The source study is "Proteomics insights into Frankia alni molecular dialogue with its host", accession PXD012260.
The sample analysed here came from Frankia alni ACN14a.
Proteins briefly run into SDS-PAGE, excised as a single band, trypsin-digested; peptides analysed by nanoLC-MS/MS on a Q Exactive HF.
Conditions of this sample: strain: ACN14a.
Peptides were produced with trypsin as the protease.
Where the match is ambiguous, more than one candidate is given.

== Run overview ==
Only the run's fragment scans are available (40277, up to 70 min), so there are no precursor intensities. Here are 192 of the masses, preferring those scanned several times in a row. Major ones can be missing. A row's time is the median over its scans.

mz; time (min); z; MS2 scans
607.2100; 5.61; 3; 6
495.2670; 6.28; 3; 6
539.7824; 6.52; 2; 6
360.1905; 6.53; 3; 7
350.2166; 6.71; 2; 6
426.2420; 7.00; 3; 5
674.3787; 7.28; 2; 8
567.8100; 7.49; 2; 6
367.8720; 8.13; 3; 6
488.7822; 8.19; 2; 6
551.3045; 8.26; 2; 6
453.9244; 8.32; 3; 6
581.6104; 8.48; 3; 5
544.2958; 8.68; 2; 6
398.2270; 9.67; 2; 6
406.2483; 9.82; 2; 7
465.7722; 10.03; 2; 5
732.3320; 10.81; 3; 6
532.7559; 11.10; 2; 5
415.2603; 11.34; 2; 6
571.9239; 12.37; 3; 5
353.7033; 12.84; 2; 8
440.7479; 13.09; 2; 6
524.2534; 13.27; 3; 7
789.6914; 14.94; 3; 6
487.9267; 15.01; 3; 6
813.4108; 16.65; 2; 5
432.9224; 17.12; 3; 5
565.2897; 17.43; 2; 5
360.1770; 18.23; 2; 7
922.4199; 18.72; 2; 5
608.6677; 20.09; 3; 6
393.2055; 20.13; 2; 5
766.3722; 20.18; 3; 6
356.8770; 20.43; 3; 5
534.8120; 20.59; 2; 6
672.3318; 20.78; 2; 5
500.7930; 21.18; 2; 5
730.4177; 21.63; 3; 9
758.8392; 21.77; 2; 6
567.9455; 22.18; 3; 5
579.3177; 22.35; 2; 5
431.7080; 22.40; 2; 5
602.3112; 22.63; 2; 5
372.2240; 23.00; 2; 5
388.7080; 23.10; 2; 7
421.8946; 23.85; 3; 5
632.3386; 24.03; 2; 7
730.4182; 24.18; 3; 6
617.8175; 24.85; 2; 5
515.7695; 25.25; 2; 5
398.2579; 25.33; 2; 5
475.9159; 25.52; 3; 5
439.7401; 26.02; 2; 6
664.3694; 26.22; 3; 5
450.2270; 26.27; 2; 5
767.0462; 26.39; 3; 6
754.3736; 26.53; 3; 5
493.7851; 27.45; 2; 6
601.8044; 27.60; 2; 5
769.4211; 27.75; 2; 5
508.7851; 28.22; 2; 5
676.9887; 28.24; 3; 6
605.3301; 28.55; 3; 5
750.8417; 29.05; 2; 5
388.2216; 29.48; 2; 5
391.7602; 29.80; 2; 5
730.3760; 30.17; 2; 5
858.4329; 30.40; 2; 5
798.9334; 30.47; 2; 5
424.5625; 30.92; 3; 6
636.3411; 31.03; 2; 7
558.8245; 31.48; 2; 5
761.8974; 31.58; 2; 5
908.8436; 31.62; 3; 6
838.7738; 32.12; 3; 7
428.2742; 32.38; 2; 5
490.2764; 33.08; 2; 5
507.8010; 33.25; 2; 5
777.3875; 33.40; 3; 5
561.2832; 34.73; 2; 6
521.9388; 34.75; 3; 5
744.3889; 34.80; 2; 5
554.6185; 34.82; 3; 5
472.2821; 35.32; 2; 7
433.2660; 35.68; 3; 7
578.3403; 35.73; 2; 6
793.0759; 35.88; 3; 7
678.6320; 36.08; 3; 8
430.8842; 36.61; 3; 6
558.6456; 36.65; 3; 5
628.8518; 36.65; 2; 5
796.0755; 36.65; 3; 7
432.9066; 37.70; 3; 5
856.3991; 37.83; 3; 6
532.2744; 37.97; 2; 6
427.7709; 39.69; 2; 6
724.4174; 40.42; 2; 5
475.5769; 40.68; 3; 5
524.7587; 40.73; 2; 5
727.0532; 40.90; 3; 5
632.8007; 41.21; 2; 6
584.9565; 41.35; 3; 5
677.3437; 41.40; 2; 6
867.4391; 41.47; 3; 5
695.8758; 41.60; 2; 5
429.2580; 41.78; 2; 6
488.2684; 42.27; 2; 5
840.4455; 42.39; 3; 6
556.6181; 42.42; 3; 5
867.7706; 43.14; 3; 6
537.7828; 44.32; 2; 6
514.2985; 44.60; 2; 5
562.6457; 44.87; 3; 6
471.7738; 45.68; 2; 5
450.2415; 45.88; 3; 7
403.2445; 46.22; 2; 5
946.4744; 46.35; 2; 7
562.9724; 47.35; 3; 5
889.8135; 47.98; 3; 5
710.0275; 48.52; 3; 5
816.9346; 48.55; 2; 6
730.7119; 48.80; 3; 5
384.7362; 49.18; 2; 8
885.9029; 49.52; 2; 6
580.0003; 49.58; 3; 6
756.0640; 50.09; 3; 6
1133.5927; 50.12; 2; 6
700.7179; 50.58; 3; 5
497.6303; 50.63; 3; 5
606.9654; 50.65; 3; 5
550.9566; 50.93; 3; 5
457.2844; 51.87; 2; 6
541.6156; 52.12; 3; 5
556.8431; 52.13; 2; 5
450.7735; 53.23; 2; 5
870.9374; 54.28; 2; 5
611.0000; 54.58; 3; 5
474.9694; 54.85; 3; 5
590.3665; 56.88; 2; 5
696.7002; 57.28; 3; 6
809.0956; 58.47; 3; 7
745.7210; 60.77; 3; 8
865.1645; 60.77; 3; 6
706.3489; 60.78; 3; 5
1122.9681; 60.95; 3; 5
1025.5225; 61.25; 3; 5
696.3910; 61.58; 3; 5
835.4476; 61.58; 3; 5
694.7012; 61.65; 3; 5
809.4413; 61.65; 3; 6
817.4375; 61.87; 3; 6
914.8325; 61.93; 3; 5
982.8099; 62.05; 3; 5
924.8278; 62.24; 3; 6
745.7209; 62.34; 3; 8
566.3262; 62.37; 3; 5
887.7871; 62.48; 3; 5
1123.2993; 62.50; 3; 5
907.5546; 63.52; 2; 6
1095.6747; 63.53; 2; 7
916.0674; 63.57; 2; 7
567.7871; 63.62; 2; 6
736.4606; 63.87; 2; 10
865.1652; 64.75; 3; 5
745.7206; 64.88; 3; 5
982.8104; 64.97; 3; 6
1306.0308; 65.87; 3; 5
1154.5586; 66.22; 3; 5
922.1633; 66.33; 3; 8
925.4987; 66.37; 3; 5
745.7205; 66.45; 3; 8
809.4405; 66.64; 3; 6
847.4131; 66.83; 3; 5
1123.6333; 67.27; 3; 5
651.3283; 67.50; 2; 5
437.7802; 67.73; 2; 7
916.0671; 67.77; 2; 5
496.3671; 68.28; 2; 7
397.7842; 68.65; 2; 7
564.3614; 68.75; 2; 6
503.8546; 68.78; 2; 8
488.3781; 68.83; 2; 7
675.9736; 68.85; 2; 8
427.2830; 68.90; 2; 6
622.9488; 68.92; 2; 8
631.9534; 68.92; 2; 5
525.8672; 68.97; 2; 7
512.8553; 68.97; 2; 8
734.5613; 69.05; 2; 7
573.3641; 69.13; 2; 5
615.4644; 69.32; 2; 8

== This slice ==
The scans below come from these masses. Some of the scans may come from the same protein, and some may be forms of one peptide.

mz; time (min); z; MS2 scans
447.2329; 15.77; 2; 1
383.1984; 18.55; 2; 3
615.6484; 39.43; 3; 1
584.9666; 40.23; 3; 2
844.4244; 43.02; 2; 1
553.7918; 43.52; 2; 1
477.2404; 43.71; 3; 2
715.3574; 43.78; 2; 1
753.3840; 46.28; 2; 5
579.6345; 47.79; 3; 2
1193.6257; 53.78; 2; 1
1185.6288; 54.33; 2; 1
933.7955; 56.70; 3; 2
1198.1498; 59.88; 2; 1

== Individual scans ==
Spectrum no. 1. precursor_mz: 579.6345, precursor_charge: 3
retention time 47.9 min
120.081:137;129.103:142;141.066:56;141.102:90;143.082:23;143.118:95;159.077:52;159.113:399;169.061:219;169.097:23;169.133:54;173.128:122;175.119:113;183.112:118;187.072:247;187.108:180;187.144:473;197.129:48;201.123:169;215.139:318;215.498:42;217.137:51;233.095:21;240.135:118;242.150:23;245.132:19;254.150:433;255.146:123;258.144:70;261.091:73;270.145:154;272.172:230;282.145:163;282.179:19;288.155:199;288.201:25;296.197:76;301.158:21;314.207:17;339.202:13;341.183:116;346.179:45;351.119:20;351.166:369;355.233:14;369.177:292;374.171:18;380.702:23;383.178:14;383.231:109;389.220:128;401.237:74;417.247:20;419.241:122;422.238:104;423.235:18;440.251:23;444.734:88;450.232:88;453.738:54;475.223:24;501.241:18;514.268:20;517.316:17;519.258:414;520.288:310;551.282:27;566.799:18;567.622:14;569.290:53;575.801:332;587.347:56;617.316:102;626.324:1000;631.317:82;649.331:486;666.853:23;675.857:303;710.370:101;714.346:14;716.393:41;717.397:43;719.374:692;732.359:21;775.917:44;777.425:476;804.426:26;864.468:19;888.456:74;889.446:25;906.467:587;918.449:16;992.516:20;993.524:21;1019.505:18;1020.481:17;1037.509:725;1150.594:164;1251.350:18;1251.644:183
Candidate: EGISVTLMEKETFPR, 0.99
Matched peaks:
mz,ion
626.324,y10(2+)
1037.509,y8
719.374,y12(2+)
906.467,y7
649.331,y5
777.425,y6
187.144,internal TL-28
519.258,y8(2+)
159.113,internal SV-28
575.801,y9(2+)
215.139,internal TL
520.288,y4
675.857,y11(2+)
369.177,b4-18
187.072,b2
272.172,y2
169.061,b2-18
288.155,internal SVT
1251.644,y10
187.108,internal SV
201.123,internal IS
1150.594,y9
282.145,b3-18
270.145,internal SVT-18
120.081,immonium F
389.220,y6(2+)
255.146,y2-17
419.241,y3
173.128,internal IS-28
240.135,internal EK-18
183.112,internal IS-18
175.119,y1
617.316,y10-18(2+)
710.370,y12-18(2+)
444.734,y7-18(2+)
631.317,y5-18
296.197,internal VTL-18
888.456,y7-18
401.237,internal ISVT
261.091,internal ME
258.144,internal EK
453.738,y7(2+)
569.290,b6-18
159.077,a2
217.137,internal LM-28
197.129,internal TL-18
346.179,internal TLM
775.917,y13(2+)
804.426,y14(2+)
889.446,y7-17
475.223,internal TLME
380.702,y6-17(2+)
666.853,y11-18(2+)
169.097,internal SV-18
233.095,internal ME-28
245.132,internal LM
1019.505,y8-18
566.799,y9-18(2+)
1020.481,y8-17
314.207,internal VTL

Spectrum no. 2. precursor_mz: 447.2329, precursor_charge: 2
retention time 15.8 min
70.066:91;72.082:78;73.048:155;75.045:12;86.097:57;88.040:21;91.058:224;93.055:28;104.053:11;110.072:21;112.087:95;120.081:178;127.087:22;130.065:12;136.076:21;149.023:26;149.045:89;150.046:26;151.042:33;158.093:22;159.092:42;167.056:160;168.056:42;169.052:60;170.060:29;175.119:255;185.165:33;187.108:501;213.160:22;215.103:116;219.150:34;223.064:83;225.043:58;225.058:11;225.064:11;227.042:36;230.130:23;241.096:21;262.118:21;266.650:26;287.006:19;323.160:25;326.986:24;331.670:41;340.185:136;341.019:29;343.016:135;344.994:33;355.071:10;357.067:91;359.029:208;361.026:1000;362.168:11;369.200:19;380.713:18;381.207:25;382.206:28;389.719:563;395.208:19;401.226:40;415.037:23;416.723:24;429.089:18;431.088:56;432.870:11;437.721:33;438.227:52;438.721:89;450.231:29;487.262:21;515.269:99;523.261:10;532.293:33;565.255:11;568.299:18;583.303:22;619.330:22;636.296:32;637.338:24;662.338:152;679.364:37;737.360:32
Candidate: DVFNSRR, 0.90
Matched peaks:
mz,ion
389.719,y6(2+)
187.108,a2
175.119,y1
120.081,immonium F
662.338,y5-17
340.185,y5(2+)
215.103,b2
515.269,y4-17
112.087,immonium R-17
438.721,prec-17(2+)
72.082,immonium V
438.227,prec-18(2+)
331.670,y5-17(2+)
401.226,y3-17
679.364,y5
532.293,y4
266.650,y4(2+)
381.207,y6-17(2+)
158.093,y1-17
88.040,a1
262.118,internal FN
380.713,y6-18(2+)
362.168,b3

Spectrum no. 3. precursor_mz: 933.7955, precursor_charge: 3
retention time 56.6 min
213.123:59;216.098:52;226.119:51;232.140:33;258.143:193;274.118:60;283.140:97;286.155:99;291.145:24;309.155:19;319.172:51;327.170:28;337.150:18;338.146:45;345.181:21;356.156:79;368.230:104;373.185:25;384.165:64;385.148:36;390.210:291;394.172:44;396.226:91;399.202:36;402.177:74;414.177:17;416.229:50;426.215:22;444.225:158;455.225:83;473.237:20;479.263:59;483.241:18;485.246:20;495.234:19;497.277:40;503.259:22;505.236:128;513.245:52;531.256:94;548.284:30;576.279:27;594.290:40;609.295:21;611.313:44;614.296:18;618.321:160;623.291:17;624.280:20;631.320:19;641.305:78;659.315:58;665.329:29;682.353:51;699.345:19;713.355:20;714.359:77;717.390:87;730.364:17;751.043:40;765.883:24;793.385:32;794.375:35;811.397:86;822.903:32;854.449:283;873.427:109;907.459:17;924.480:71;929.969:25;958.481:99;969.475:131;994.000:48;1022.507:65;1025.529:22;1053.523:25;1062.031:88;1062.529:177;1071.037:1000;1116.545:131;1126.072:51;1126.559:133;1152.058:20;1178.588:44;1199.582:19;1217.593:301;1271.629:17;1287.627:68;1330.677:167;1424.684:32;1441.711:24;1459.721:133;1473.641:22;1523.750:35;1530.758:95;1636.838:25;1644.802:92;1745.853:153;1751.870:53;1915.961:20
Candidate: SAVWSQPGAGITNAEITFDHVIDASGR, 0.99
Matched peaks:
mz,ion
1071.037,y21(2+)
1217.593,y11
390.210,y4
854.449,y8
258.143,b3
1062.529,y21-17(2+)
1330.677,y12
618.321,y6
444.225,b4
1745.853,y16
1459.721,y13
1126.559,y22-17(2+)
1116.545,y10
969.475,y9
505.236,y5
873.427,y16(2+)
286.155,internal VW
958.481,y18(2+)
283.140,internal QPG
1530.758,y14
531.256,b5
1644.802,y15
396.226,internal PGAGI
1062.031,y21-18(2+)
717.390,y7
641.305,b6-18
402.177,internal WSQ
1022.507,y20(2+)
384.165,internal WSQ-18
274.118,internal WS
659.315,b6
216.098,internal SQ
513.245,b5-18
319.172,y3
226.119,internal QP
416.229,a4
994.000,y19(2+)
1178.588,y23(2+)
232.140,y2
822.903,y15(2+)
373.185,y4-17
929.969,y17(2+)
765.883,y14(2+)
1441.711,y13-18
426.215,b4-18
503.259,a5
609.295,y11(2+)
1915.961,y18
485.246,y9(2+)
631.320,a6
1199.582,y11-18
1271.629,y24(2+)
730.364,y13(2+)

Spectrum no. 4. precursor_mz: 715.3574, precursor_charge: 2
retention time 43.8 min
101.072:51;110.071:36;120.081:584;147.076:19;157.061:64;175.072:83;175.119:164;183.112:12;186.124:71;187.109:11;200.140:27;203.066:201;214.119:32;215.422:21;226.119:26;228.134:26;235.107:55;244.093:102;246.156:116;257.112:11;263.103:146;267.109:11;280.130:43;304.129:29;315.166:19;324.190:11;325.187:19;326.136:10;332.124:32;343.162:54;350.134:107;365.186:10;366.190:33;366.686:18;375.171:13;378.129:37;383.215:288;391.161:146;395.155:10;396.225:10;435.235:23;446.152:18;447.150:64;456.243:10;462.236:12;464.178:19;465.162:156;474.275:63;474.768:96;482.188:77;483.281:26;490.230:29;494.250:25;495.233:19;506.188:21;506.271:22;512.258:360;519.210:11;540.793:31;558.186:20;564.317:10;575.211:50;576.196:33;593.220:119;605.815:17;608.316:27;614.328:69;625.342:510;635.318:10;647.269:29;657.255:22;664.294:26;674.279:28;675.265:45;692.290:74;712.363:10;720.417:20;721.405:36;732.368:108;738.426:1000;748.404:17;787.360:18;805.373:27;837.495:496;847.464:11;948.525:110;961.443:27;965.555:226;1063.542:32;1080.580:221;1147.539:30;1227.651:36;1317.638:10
Candidate: SDFDQVLLEHAR, 0.99
Matched peaks:
mz,ion
738.426,y6
120.081,immonium F
625.342,y5
837.495,y7
512.258,y4
383.215,y3
965.555,y8
1080.580,y9
203.066,b2
175.119,y1
465.162,b4
391.161,internal FDQ
263.103,internal DF
593.220,b5
246.156,y2
948.525,y8-17
350.134,b3
244.093,internal DQ
474.768,y8-17(2+)
175.072,a2
692.290,b6
614.328,y10(2+)
447.150,b4-18
474.275,y8-18(2+)
235.107,internal DF-28
343.162,internal DQV
101.072,immonium Q
575.211,b5-18
675.265,b6-17
378.129,internal DFD
1227.651,y10
721.405,y6-17
110.071,immonium H
576.196,b5-17
366.190,y3-17
332.124,b3-18
540.793,y9(2+)
490.230,internal FDQV
674.279,b6-18
200.140,internal QV-28
608.316,y5-17
805.373,b7
664.294,a6
228.134,internal QV
483.281,y8(2+)
494.250,y4-18
506.188,internal DFDQ
720.417,y6-18
495.233,y4-17
787.360,b7-18
605.815,y10-17(2+)
267.109,internal EH
456.243,internal DQVL

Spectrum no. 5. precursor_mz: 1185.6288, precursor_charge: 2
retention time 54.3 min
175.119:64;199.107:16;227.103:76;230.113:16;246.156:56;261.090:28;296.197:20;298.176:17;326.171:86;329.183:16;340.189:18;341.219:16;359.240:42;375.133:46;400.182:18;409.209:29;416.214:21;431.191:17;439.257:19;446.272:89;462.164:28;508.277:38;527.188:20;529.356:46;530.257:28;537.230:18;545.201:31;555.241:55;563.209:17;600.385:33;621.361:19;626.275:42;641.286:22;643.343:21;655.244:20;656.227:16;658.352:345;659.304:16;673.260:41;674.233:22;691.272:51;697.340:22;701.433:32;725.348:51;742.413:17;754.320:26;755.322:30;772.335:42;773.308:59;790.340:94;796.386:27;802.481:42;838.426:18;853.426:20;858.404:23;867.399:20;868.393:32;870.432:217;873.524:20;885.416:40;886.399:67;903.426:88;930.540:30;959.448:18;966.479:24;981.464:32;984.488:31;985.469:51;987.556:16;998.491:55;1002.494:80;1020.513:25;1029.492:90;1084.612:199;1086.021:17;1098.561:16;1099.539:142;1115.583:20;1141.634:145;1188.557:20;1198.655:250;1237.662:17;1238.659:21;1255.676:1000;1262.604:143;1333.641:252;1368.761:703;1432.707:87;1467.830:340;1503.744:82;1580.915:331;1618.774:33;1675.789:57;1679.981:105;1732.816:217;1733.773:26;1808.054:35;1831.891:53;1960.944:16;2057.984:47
Candidate: MENSTQVLVIGGGPGGATTAGLLAR, 0.99
Matched peaks:
mz,ion
1255.676,y15
1368.761,y16
1467.830,y17
1580.915,y18
1198.655,y14
1084.612,y12
1141.634,y13
1679.981,y19
790.340,b7
903.426,b8
1002.494,b9
886.399,b8-17
175.119,y1
773.308,b7-17
246.156,y2
985.469,b9-17
691.272,b6
375.133,b3
359.240,y3
772.335,b7-18
802.481,y8
673.260,b6-18
885.416,b8-18
1808.054,y20
600.385,y6
701.433,y7
545.201,b5-18
984.488,b9-18
930.540,y10
261.090,b2
462.164,b4
416.214,internal STQV
1238.659,y15-17
873.524,y9
1115.583,b10
431.191,internal NSTQ
1237.662,y15-18
563.209,b5
987.556,y11
341.219,internal QVL
230.113,internal TQ
1098.561,b10-17
329.183,internal TQV
Probable co-eluting peptide: LSLPEVGGDAVAYTQPDPDSIAR, 2+, precursor 1186.09. Ions: y4 446.272, y6 658.352, y8 870.432, y9 998.491, y10 1099.539, y11 1262.604, y12 1333.641, y13 1432.707, y14 1503.744, y15 1618.774, y16 1675.789, y17 1732.816, y18 1831.891, y20 2057.984

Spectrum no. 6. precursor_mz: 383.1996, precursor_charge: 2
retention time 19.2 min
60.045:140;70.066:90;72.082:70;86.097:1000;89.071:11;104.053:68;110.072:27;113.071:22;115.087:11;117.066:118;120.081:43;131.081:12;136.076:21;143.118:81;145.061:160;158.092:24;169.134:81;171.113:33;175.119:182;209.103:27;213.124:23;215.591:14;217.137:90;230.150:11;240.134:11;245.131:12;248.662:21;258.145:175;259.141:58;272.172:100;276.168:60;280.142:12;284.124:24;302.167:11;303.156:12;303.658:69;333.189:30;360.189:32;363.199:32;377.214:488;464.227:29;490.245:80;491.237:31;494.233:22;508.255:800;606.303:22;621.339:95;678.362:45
Candidate: SGLMTTR, 0.99
Matched peaks:
mz,ion
86.097,immonium L/I
508.255,y4
377.214,y3
175.119,y1
258.145,b3
145.061,b2
60.045,a1
117.066,a2
621.339,y5
217.137,internal LM-28
143.118,internal GL-28
490.245,y4-18
104.053,immonium M
276.168,y2
259.141,y2-17
678.362,y6
171.113,internal GL
360.189,y3-17
158.092,y1-17
245.131,internal LM
240.134,b3-18
302.167,y5-18(2+)
230.150,a3

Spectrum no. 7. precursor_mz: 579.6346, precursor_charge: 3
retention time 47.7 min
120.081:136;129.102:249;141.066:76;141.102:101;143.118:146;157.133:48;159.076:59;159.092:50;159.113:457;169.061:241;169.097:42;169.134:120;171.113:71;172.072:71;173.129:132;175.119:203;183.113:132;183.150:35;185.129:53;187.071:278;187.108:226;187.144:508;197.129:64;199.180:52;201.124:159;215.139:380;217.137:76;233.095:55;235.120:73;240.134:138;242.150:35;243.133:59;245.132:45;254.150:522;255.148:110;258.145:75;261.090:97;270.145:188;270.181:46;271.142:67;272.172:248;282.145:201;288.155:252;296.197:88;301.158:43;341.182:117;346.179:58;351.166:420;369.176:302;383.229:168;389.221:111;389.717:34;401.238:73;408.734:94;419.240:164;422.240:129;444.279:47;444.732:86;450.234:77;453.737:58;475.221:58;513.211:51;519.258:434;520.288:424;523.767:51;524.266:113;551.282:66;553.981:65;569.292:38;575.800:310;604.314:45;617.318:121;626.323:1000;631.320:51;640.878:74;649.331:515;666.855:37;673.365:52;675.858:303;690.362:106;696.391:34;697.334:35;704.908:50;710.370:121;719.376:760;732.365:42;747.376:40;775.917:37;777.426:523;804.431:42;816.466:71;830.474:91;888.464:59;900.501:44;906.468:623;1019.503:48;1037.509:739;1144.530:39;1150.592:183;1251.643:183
Same precursor as scan 1 and at about the same time. The peaks in common include scan 1's y9, y9(2+), y10, y10(2+), y11(2+), y12(2+), y13(2+) and y14(2+).
Candidate: EGISVTLMEKETFPR, 0.99
Matched peaks:
mz,ion
626.323,y10(2+)
719.376,y12(2+)
1037.509,y8
906.468,y7
777.426,y6
649.331,y5
187.144,internal TL-28
159.113,internal SV-28
519.258,y8(2+)
520.288,y4
215.139,internal TL
575.800,y9(2+)
675.858,y11(2+)
369.176,b4-18
187.071,b2
288.155,internal SVT
272.172,y2
169.061,b2-18
187.108,internal SV
175.119,y1
282.145,b3-18
270.145,internal SVT-18
1150.592,y9
1251.643,y10
419.240,y3
201.124,internal IS
143.118,internal GI-28
240.134,internal EK-18
120.081,immonium F
183.113,internal IS-18
173.129,internal IS-28
617.318,y10-18(2+)
710.370,y12-18(2+)
389.221,y6(2+)
255.148,y2-17
261.090,internal ME
444.732,y7-18(2+)
217.137,internal LM-28
258.145,internal EK
401.238,internal ISVT
171.113,internal GI
197.129,internal TL-18
888.464,y7-18
159.076,a2
346.179,internal TLM
475.221,internal TLME
453.737,y7(2+)
233.095,internal ME-28
631.320,y5-18
1019.503,y8-18
245.132,internal LM
169.097,internal SV-18
804.431,y14(2+)
569.292,b6-18
775.917,y13(2+)
666.855,y11-18(2+)

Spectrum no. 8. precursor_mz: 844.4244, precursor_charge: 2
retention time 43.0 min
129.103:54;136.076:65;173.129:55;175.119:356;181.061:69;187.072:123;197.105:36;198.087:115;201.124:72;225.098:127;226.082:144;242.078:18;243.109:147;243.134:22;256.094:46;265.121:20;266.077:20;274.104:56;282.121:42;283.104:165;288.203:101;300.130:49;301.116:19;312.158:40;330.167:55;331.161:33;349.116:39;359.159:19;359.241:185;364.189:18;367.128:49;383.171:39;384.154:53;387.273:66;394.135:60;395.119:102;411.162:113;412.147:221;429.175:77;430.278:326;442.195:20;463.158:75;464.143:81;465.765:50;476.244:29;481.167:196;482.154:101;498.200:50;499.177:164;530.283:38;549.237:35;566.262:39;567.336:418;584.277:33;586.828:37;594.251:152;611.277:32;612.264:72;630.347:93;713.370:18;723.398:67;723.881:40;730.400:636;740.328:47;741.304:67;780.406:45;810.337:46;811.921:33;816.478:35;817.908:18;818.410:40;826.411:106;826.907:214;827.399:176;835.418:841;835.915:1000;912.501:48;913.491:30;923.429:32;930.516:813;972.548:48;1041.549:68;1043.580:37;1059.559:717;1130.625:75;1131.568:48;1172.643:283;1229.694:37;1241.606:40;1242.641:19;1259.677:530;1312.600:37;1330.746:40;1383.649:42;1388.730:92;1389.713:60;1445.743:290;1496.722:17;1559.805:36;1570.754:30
Candidate: QNGESLESIYHAAIR, 0.99
Matched peaks:
mz,ion
835.915,prec-17(2+)
835.418,prec-18(2+)
930.516,y8
1059.559,y9
730.400,y6
1259.677,y11
567.336,y5
175.119,y1
430.278,y4
1445.743,y13
1172.643,y10
412.147,b4-17
359.241,y3
283.104,b3-17
499.177,b5-17
243.109,b2
226.082,b2-17
225.098,b2-18
187.072,internal GE
411.162,b4-18
288.203,y2
630.347,y11(2+)
1388.730,y12
429.175,b4
612.264,b6-17
201.124,internal SL
1041.549,y9-18
741.304,b7-17
136.076,immonium Y
274.104,internal GES
173.129,internal SL-28
330.167,internal ESL
465.765,y8(2+)
498.200,b5-18
300.130,b3
912.501,y8-18
740.328,b7-18
256.094,internal GES-18
282.121,b3-18
312.158,internal ESL-18
530.283,y9(2+)
586.828,y10(2+)
611.277,b6-18
913.491,y8-17
243.134,internal LE
1242.641,y11-17
301.116,internal NGE
713.370,y6-17
364.189,internal SIY
Probable co-eluting peptide: DSGVTVSAGQVLVTNGGK, 2+, precursor 844.94. Ions: b4 359.159, y5 476.244, y10 972.548, y11 1043.580, y12 1130.625, y13 1229.694

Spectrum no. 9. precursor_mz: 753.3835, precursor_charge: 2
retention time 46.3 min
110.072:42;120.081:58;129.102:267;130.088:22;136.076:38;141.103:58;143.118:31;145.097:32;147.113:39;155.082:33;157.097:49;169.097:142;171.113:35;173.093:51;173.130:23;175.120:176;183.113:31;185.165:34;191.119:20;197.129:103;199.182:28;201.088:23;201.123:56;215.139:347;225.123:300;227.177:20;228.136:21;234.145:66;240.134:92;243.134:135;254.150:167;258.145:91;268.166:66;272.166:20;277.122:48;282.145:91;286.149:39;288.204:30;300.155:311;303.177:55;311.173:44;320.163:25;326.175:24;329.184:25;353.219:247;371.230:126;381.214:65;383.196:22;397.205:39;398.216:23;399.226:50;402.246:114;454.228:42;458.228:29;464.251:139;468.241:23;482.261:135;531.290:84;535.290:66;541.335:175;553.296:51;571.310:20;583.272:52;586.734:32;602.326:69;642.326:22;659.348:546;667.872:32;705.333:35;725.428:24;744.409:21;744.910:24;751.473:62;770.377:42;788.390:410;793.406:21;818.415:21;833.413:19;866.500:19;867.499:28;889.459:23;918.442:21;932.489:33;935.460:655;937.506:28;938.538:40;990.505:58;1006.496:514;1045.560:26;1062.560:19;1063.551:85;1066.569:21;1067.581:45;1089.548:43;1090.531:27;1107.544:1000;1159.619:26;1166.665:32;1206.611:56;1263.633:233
Candidate: ELGVTAFEGAEVQR, 0.99
Matched peaks:
mz,ion
1107.544,y10
935.460,y8
659.348,y6
1006.496,y9
788.390,y7
215.139,a2
300.155,b3
225.123,b2-18
129.102,internal GV-28
1263.633,y12
175.120,y1
243.134,b2
482.261,b5-18
371.230,a4
402.246,y3
240.134,internal GVT-18
258.145,internal GVT
282.145,b3-18
531.290,y4
602.326,y5
381.214,b4-18
120.081,immonium F
1206.611,y11
201.123,internal VT
303.177,y2
173.093,internal TA
553.296,b6-18
399.226,b4
157.097,internal GV
770.377,y7-18
286.149,y2-17
155.082,internal TA-18
145.097,internal TA-28
183.113,internal VT-18
320.163,internal TAF
329.184,internal GVTA
201.088,internal AE
173.130,internal VT-28
642.326,y6-17
228.136,internal VQ
571.310,b6
Probable co-eluting peptide: VAPAVEADPLPPLSK, 2+, precursor 752.43. Ions: y1 147.113, b2 171.113, y2 234.145, b3 268.166, y5 541.335, y7 751.473, y8 866.500

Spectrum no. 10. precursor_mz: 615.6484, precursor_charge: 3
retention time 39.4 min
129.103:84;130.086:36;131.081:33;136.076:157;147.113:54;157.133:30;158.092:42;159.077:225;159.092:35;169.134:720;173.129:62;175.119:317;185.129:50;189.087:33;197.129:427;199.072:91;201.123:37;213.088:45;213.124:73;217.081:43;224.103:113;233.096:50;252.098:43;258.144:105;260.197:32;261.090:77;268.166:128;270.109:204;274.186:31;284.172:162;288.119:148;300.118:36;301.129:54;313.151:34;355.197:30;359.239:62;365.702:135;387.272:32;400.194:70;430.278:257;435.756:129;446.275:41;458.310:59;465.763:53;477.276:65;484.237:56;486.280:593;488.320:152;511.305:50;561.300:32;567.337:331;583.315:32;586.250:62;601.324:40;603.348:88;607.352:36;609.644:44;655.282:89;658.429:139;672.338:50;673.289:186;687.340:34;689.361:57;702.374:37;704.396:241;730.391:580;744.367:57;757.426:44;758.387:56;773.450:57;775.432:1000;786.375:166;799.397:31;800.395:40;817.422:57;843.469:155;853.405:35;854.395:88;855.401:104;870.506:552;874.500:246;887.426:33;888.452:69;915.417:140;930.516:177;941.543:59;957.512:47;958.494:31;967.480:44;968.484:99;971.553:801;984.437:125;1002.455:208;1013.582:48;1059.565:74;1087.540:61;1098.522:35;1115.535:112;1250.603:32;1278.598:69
Compared with scan 8, the neutral mass is about 157.09 Da heavier. The peaks in common include scan 8's y1, y3, y4, y5, y8, y8(2+) and y9. Moved by the same mass: scan 8's b2 to 400.194 (b3 here).
Candidate: RQN(deam)GESLESIYHAAIR, 0.85
Matched peaks:
mz,ion
567.337,y5
175.119,y1
430.278,y4
1002.455,b9
673.289,b6
930.516,y8
786.375,b7
284.172,y5(2+)
136.076,immonium Y
915.417,b8
365.702,y6(2+)
984.437,b9-18
1115.535,b10
655.282,b6-18
1059.565,y9
400.194,b3
1278.598,b11
359.239,y3
1087.540,a10
465.763,y8(2+)
609.644,prec-18(3+)
158.092,y1-17
887.426,a8
1250.603,a11

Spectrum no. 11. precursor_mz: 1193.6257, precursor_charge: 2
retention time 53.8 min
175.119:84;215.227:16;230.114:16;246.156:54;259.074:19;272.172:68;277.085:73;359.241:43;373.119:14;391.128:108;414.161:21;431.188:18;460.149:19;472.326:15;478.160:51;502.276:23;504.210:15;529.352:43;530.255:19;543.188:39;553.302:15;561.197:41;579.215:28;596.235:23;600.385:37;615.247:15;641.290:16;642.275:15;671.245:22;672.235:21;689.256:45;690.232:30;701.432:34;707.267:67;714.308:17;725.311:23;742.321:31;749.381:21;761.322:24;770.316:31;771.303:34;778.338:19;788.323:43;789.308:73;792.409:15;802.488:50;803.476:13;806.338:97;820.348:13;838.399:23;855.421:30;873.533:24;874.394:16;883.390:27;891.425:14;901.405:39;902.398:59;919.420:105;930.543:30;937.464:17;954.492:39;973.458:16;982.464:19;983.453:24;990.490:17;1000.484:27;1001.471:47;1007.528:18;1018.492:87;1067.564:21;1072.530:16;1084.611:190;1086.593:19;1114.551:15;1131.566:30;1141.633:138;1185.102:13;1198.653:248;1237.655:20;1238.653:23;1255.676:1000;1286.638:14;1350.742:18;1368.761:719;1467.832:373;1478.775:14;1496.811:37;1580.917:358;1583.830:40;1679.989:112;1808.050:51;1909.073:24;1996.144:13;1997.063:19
Compared with scan 5, the neutral mass is about 15.99 Da heavier. The peaks in common include that scan's y13, y14, y15, y16, y17, y18, y19 and y20. Shifted by that mass: that scan's b2 to 277.085, b3 to 391.128, b4 to 478.160, b5 to 579.215, b6 to 707.267.
Candidate: M(ox)ENSTQVLVIGGGPGGATTAGLLAR, 0.99
Matched peaks:
mz,ion
1255.676,y15
1368.761,y16
1467.832,y17
1580.917,y18
1198.653,y14
1084.611,y12
1141.633,y13
1679.989,y19
391.128,b3
919.420,b8
806.338,b7
1018.492,b9
175.119,y1
277.085,b2
789.308,b7-17
707.267,b6
902.398,b8-17
246.156,y2
1808.050,y20
478.160,b4
802.488,y8
1001.471,b9-17
689.256,b6-18
529.352,y5
788.323,b7-18
359.241,y3
561.197,b5-18
901.405,b8-18
954.492,b9-64
600.385,y6
701.432,y7
690.232,b6-17
930.543,y10
855.421,b8-64
1131.566,b10
579.215,b5
1000.484,b9-18
1909.073,y21
1238.653,y15-17
414.161,b4-64
1237.655,y15-18
460.149,b4-18
259.074,b2-18
778.338,a7
1350.742,y16-18
431.188,internal NSTQ
990.490,a9
230.114,internal TQ
1114.551,b10-17
472.326,y4
891.425,a8
373.119,b3-18
1185.102,prec-17(2+)
1996.144,y22

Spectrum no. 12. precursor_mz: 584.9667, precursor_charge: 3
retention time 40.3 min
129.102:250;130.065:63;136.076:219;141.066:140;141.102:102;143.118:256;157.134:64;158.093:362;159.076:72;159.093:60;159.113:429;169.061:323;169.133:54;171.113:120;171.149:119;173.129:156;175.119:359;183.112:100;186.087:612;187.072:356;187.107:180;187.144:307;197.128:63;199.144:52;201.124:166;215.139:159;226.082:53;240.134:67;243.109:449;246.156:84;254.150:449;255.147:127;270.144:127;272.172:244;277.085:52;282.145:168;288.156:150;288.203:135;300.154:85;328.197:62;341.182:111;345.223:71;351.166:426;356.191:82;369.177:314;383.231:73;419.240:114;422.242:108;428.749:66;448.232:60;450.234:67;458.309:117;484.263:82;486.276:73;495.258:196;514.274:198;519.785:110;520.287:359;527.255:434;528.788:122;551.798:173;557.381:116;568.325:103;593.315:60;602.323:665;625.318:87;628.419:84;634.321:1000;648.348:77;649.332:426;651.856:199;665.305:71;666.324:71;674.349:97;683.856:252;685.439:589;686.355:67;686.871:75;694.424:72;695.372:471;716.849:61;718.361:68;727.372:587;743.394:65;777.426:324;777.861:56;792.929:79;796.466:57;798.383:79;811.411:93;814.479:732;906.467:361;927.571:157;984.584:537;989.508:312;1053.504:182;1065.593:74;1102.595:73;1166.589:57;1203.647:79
Compared with scan 7, the neutral mass is about 16.00 Da heavier. The peaks in common include that scan's b2, y1, y2, y3, y4, y5, y6 and y7. Shifted by that mass, divided by the ion's charge: that scan's y8 to 1053.504, y8(2+) to 527.255, y9 to 1166.589, y10(2+) to 634.321, y11(2+) to 683.856.
Candidate: EGISVTLM(ox)EKETFPR, 0.99
Matched peaks:
mz,ion
634.321,y10(2+)
602.323,y10-64(2+)
727.372,y12(2+)
695.372,y12-64(2+)
527.255,y8(2+)
649.332,y5
158.093,y1-17
906.467,y7
175.119,y1
520.287,y4
187.072,b2
777.426,y6
169.061,b2-18
369.177,b4-18
989.508,y8-64
683.856,y11(2+)
272.172,y2
651.856,y11-64(2+)
495.258,y8-64(2+)
1053.504,y8
282.145,b3-18
288.156,internal SVT
270.144,internal SVT-18
255.147,y2-17
419.240,y3
625.318,y10-18(2+)
300.154,b3
1102.595,y9-64
159.076,a2
718.361,y12-18(2+)
1166.589,y9

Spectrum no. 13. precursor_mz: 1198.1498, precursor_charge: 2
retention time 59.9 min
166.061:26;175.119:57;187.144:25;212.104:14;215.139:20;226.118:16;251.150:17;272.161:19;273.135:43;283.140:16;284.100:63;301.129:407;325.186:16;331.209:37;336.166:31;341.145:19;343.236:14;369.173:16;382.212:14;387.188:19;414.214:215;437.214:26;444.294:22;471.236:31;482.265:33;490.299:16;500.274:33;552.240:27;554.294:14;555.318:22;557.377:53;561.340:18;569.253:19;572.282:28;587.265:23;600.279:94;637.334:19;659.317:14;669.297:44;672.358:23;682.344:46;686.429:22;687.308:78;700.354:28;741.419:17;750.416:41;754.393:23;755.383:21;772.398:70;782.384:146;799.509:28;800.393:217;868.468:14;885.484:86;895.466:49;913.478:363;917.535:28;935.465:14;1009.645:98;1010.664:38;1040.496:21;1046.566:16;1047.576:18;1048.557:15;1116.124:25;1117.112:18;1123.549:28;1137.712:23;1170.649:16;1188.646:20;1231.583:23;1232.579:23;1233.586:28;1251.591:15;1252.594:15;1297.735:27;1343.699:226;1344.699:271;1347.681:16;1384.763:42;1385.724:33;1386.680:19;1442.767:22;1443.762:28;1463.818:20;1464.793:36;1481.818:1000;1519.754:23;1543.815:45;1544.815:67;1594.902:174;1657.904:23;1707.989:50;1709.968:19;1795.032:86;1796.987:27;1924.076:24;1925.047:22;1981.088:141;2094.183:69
Candidate: YHIGESLLPSC(cam)QPILELLGVR picked at isotope +1, 0.99
Matched peaks:
mz,ion
1481.818,y13
301.129,b2
913.478,b8
800.393,b7
414.214,b3
1594.902,y14
782.384,b7-18
1981.088,y18
1009.645,y9
600.279,b5
1795.032,y16
885.484,a8
687.308,b6
772.398,a7
2094.183,y19
175.119,y1
557.377,y5
1707.989,y15
895.466,b8-18
669.297,b6-18
273.135,a2
1384.763,y12
331.209,y3
1464.793,y13-17
471.236,b4
572.282,a5
799.509,y7
1297.735,y11
437.214,internal HIGE
1116.124,y20(2+)
1924.076,y17
1137.712,y10
686.429,y6
444.294,y4
1188.646,prec-18(2+)
1463.818,y13-18
387.188,internal IGES
1047.576,y19(2+)
251.150,internal HI
741.419,y13(2+)
226.118,internal QP
659.317,a6

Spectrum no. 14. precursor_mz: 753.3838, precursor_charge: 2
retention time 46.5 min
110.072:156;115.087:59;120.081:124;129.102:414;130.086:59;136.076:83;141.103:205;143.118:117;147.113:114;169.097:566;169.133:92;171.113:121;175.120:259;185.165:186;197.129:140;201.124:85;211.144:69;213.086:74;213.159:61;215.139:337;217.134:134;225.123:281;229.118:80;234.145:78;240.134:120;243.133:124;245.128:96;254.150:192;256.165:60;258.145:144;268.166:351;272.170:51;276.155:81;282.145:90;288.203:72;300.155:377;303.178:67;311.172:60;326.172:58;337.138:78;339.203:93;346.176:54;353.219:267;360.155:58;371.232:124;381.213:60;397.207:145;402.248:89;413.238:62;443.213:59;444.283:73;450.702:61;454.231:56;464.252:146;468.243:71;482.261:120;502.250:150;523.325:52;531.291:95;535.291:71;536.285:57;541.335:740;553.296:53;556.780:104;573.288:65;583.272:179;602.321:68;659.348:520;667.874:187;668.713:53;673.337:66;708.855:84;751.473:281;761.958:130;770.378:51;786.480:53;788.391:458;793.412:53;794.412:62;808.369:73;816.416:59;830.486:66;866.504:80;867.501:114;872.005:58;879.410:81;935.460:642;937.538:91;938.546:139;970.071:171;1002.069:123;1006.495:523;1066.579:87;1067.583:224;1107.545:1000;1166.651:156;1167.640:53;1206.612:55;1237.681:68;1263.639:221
Same precursor as scan 9 and at about the same time. The peaks in common include scan 9's y5, y6, y7, y8, y9, y10, y11 and y12.
Candidate: ELGVTAFEGAEVQR, 0.99
Matched peaks:
mz,ion
1107.545,y10
935.460,y8
1006.495,y9
659.348,y6
788.391,y7
300.155,b3
215.139,a2
225.123,b2-18
175.120,y1
1263.639,y12
258.145,internal GVT
243.133,b2
120.081,immonium F
371.232,internal LGVT
482.261,b5-18
240.134,internal GVT-18
531.291,y4
282.145,b3-18
402.248,y3
602.321,y5
303.178,y2
381.213,b4-18
1206.612,y11
553.296,b6-18
770.378,y7-18
Probable co-eluting peptide: VAPAVEADPLPPLSK, 2+, precursor 752.43. Ions: y1 147.113, b2 171.113, y2 234.145, b3 268.166, b4 339.203, y4 444.283, y5 541.335, y7 751.473, y8 866.504, y9 937.538, y10 1066.579

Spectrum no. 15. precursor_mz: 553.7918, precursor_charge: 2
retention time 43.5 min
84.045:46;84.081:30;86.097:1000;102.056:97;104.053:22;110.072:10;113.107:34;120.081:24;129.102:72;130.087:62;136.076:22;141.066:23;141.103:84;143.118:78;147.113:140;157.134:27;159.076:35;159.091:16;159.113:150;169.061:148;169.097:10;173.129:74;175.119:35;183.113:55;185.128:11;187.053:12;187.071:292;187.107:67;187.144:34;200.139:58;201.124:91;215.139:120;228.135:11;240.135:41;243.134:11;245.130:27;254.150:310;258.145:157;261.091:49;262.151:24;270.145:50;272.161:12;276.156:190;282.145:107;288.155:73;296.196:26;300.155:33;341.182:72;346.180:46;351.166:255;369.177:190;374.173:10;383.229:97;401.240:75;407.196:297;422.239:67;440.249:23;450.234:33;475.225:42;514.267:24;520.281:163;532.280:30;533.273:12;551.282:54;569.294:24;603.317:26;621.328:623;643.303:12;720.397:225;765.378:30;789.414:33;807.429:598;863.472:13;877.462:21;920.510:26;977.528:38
Compared with scan 1, this peptide measures about 630.31 Da lighter. The peaks in common include that scan's b2. Moved by the same mass: scan 1's y6 to 147.113 (y1 here), y7 to 276.156 (y2 here), y8 to 407.196 (y3 here), y9 to 520.281 (y4 here), y10 to 621.328 (y5 here).
Candidate: EGISVTLMEK, 0.99
Matched peaks:
mz,ion
86.097,immonium L/I
621.328,y5
807.429,y7
407.196,y3
187.071,b2
720.397,y6
276.156,y2
369.177,b4-18
520.281,y4
258.145,y2-18
159.113,internal SV-28
169.061,b2-18
147.113,y1
215.139,internal TL
282.145,b3-18
102.056,a1
201.124,internal IS
401.240,internal ISVT
173.129,internal IS-28
288.155,internal SVT
129.102,y1-18
187.107,internal SV
130.087,y1-17
183.113,internal IS-18
270.145,internal SVT-18
261.091,internal ME
84.045,immonium E-18
346.180,internal TLM
475.225,internal TLME
977.528,y9
159.076,a2
187.144,internal TL-28
789.414,y7-18
300.155,b3
84.081,immonium K-17
245.130,internal LM
920.510,y8
603.317,y5-18
569.294,b6-18
104.053,immonium M
272.161,a3
169.097,internal SV-18
374.173,internal LME

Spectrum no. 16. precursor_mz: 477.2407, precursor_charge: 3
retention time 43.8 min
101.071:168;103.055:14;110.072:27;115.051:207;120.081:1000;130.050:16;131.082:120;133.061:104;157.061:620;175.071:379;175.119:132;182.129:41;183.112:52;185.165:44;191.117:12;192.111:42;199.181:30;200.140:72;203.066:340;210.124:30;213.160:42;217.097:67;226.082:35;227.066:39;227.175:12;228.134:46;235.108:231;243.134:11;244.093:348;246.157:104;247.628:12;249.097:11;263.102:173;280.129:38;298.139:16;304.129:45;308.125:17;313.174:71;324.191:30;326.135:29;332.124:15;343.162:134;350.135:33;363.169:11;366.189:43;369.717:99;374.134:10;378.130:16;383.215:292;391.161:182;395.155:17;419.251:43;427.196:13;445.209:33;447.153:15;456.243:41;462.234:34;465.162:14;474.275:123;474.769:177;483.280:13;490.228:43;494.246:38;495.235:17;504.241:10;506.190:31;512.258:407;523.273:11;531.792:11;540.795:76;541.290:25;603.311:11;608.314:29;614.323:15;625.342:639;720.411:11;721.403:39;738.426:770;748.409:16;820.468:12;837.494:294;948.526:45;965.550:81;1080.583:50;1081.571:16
The same neutral mass as scan 4, at another charge and at about the same time. Shared peaks include that scan's y5, y6, y7, y8, y8(2+), y9, y9(2+) and y10(2+).
Candidate: SDFDQVLLEHAR, 0.99
Matched peaks:
mz,ion
120.081,immonium F
738.426,y6
625.342,y5
512.258,y4
175.071,a2
244.093,internal DQ
203.066,b2
837.494,y7
383.215,y3
235.108,internal DF-28
391.161,internal FDQ
474.769,y8-17(2+)
263.102,internal DF
101.071,immonium Q
343.162,internal DQV
175.119,y1
474.275,y8-18(2+)
246.157,y2
369.717,y6(2+)
965.550,y8
540.795,y9(2+)
200.140,internal QV-28
313.174,y5(2+)
1080.583,y9
228.134,internal QV
948.526,y8-17
185.165,internal VL-28
419.251,y7(2+)
366.189,y3-17
490.228,internal FDQV
213.160,internal VL
192.111,y3(2+)
456.243,internal DQVL
721.403,y6-17
494.246,y4-18
350.135,b3
506.190,internal DFDQ
199.181,internal LL-28
608.314,y5-17
110.072,immonium H
495.235,y4-17
378.130,internal DFD
332.124,b3-18
447.153,b4-18
614.323,y10(2+)
465.162,b4
483.280,y8(2+)
247.628,y4-18(2+)
227.175,internal LL
820.468,y7-17
243.134,internal LE
531.792,y9-18(2+)
720.411,y6-18

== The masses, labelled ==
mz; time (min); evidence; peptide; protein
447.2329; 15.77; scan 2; DVFNSRR; Halogenase (Q0RGW0)
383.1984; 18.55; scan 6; SGLMTTR; Halogenase (Q0RGW0)
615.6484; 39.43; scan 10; RQN(deam)GESLESIYHAAIR; Halogenase (Q0RGW0)
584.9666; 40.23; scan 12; EGISVTLM(ox)EKETFPR; Halogenase (Q0RGW0)
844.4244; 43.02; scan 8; QNGESLESIYHAAIR; Halogenase (Q0RGW0)
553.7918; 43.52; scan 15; EGISVTLMEK; Halogenase (Q0RGW0)
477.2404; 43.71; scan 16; SDFDQVLLEHAR; Halogenase (Q0RGW0)
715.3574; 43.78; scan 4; SDFDQVLLEHAR; Halogenase (Q0RGW0)
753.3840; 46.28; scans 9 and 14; ELGVTAFEGAEVQR; Halogenase (Q0RGW0)
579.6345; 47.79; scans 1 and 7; EGISVTLMEKETFPR; Halogenase (Q0RGW0)
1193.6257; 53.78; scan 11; M(ox)ENSTQVLVIGGGPGGATTAGLLAR; Halogenase (Q0RGW0)
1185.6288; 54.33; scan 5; MENSTQVLVIGGGPGGATTAGLLAR; Halogenase (Q0RGW0)
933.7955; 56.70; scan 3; SAVWSQPGAGITNAEITFDHVIDASGR; Halogenase (Q0RGW0)
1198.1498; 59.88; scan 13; YHIGESLLPSC(cam)QPILELLGVR picked at isotope +1; Halogenase (Q0RGW0)

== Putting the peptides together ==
- Scans 1, 2, 3, 4, 5, 6, 7, 8, 9, 10, 11, 12, 13, 14, 15 and 16: 11 peptides of Halogenase (FRAAL4634, Q0RGW0). These scans cover residues 1-61, 104-129, 139-172 and 235-256 of its 501 residues.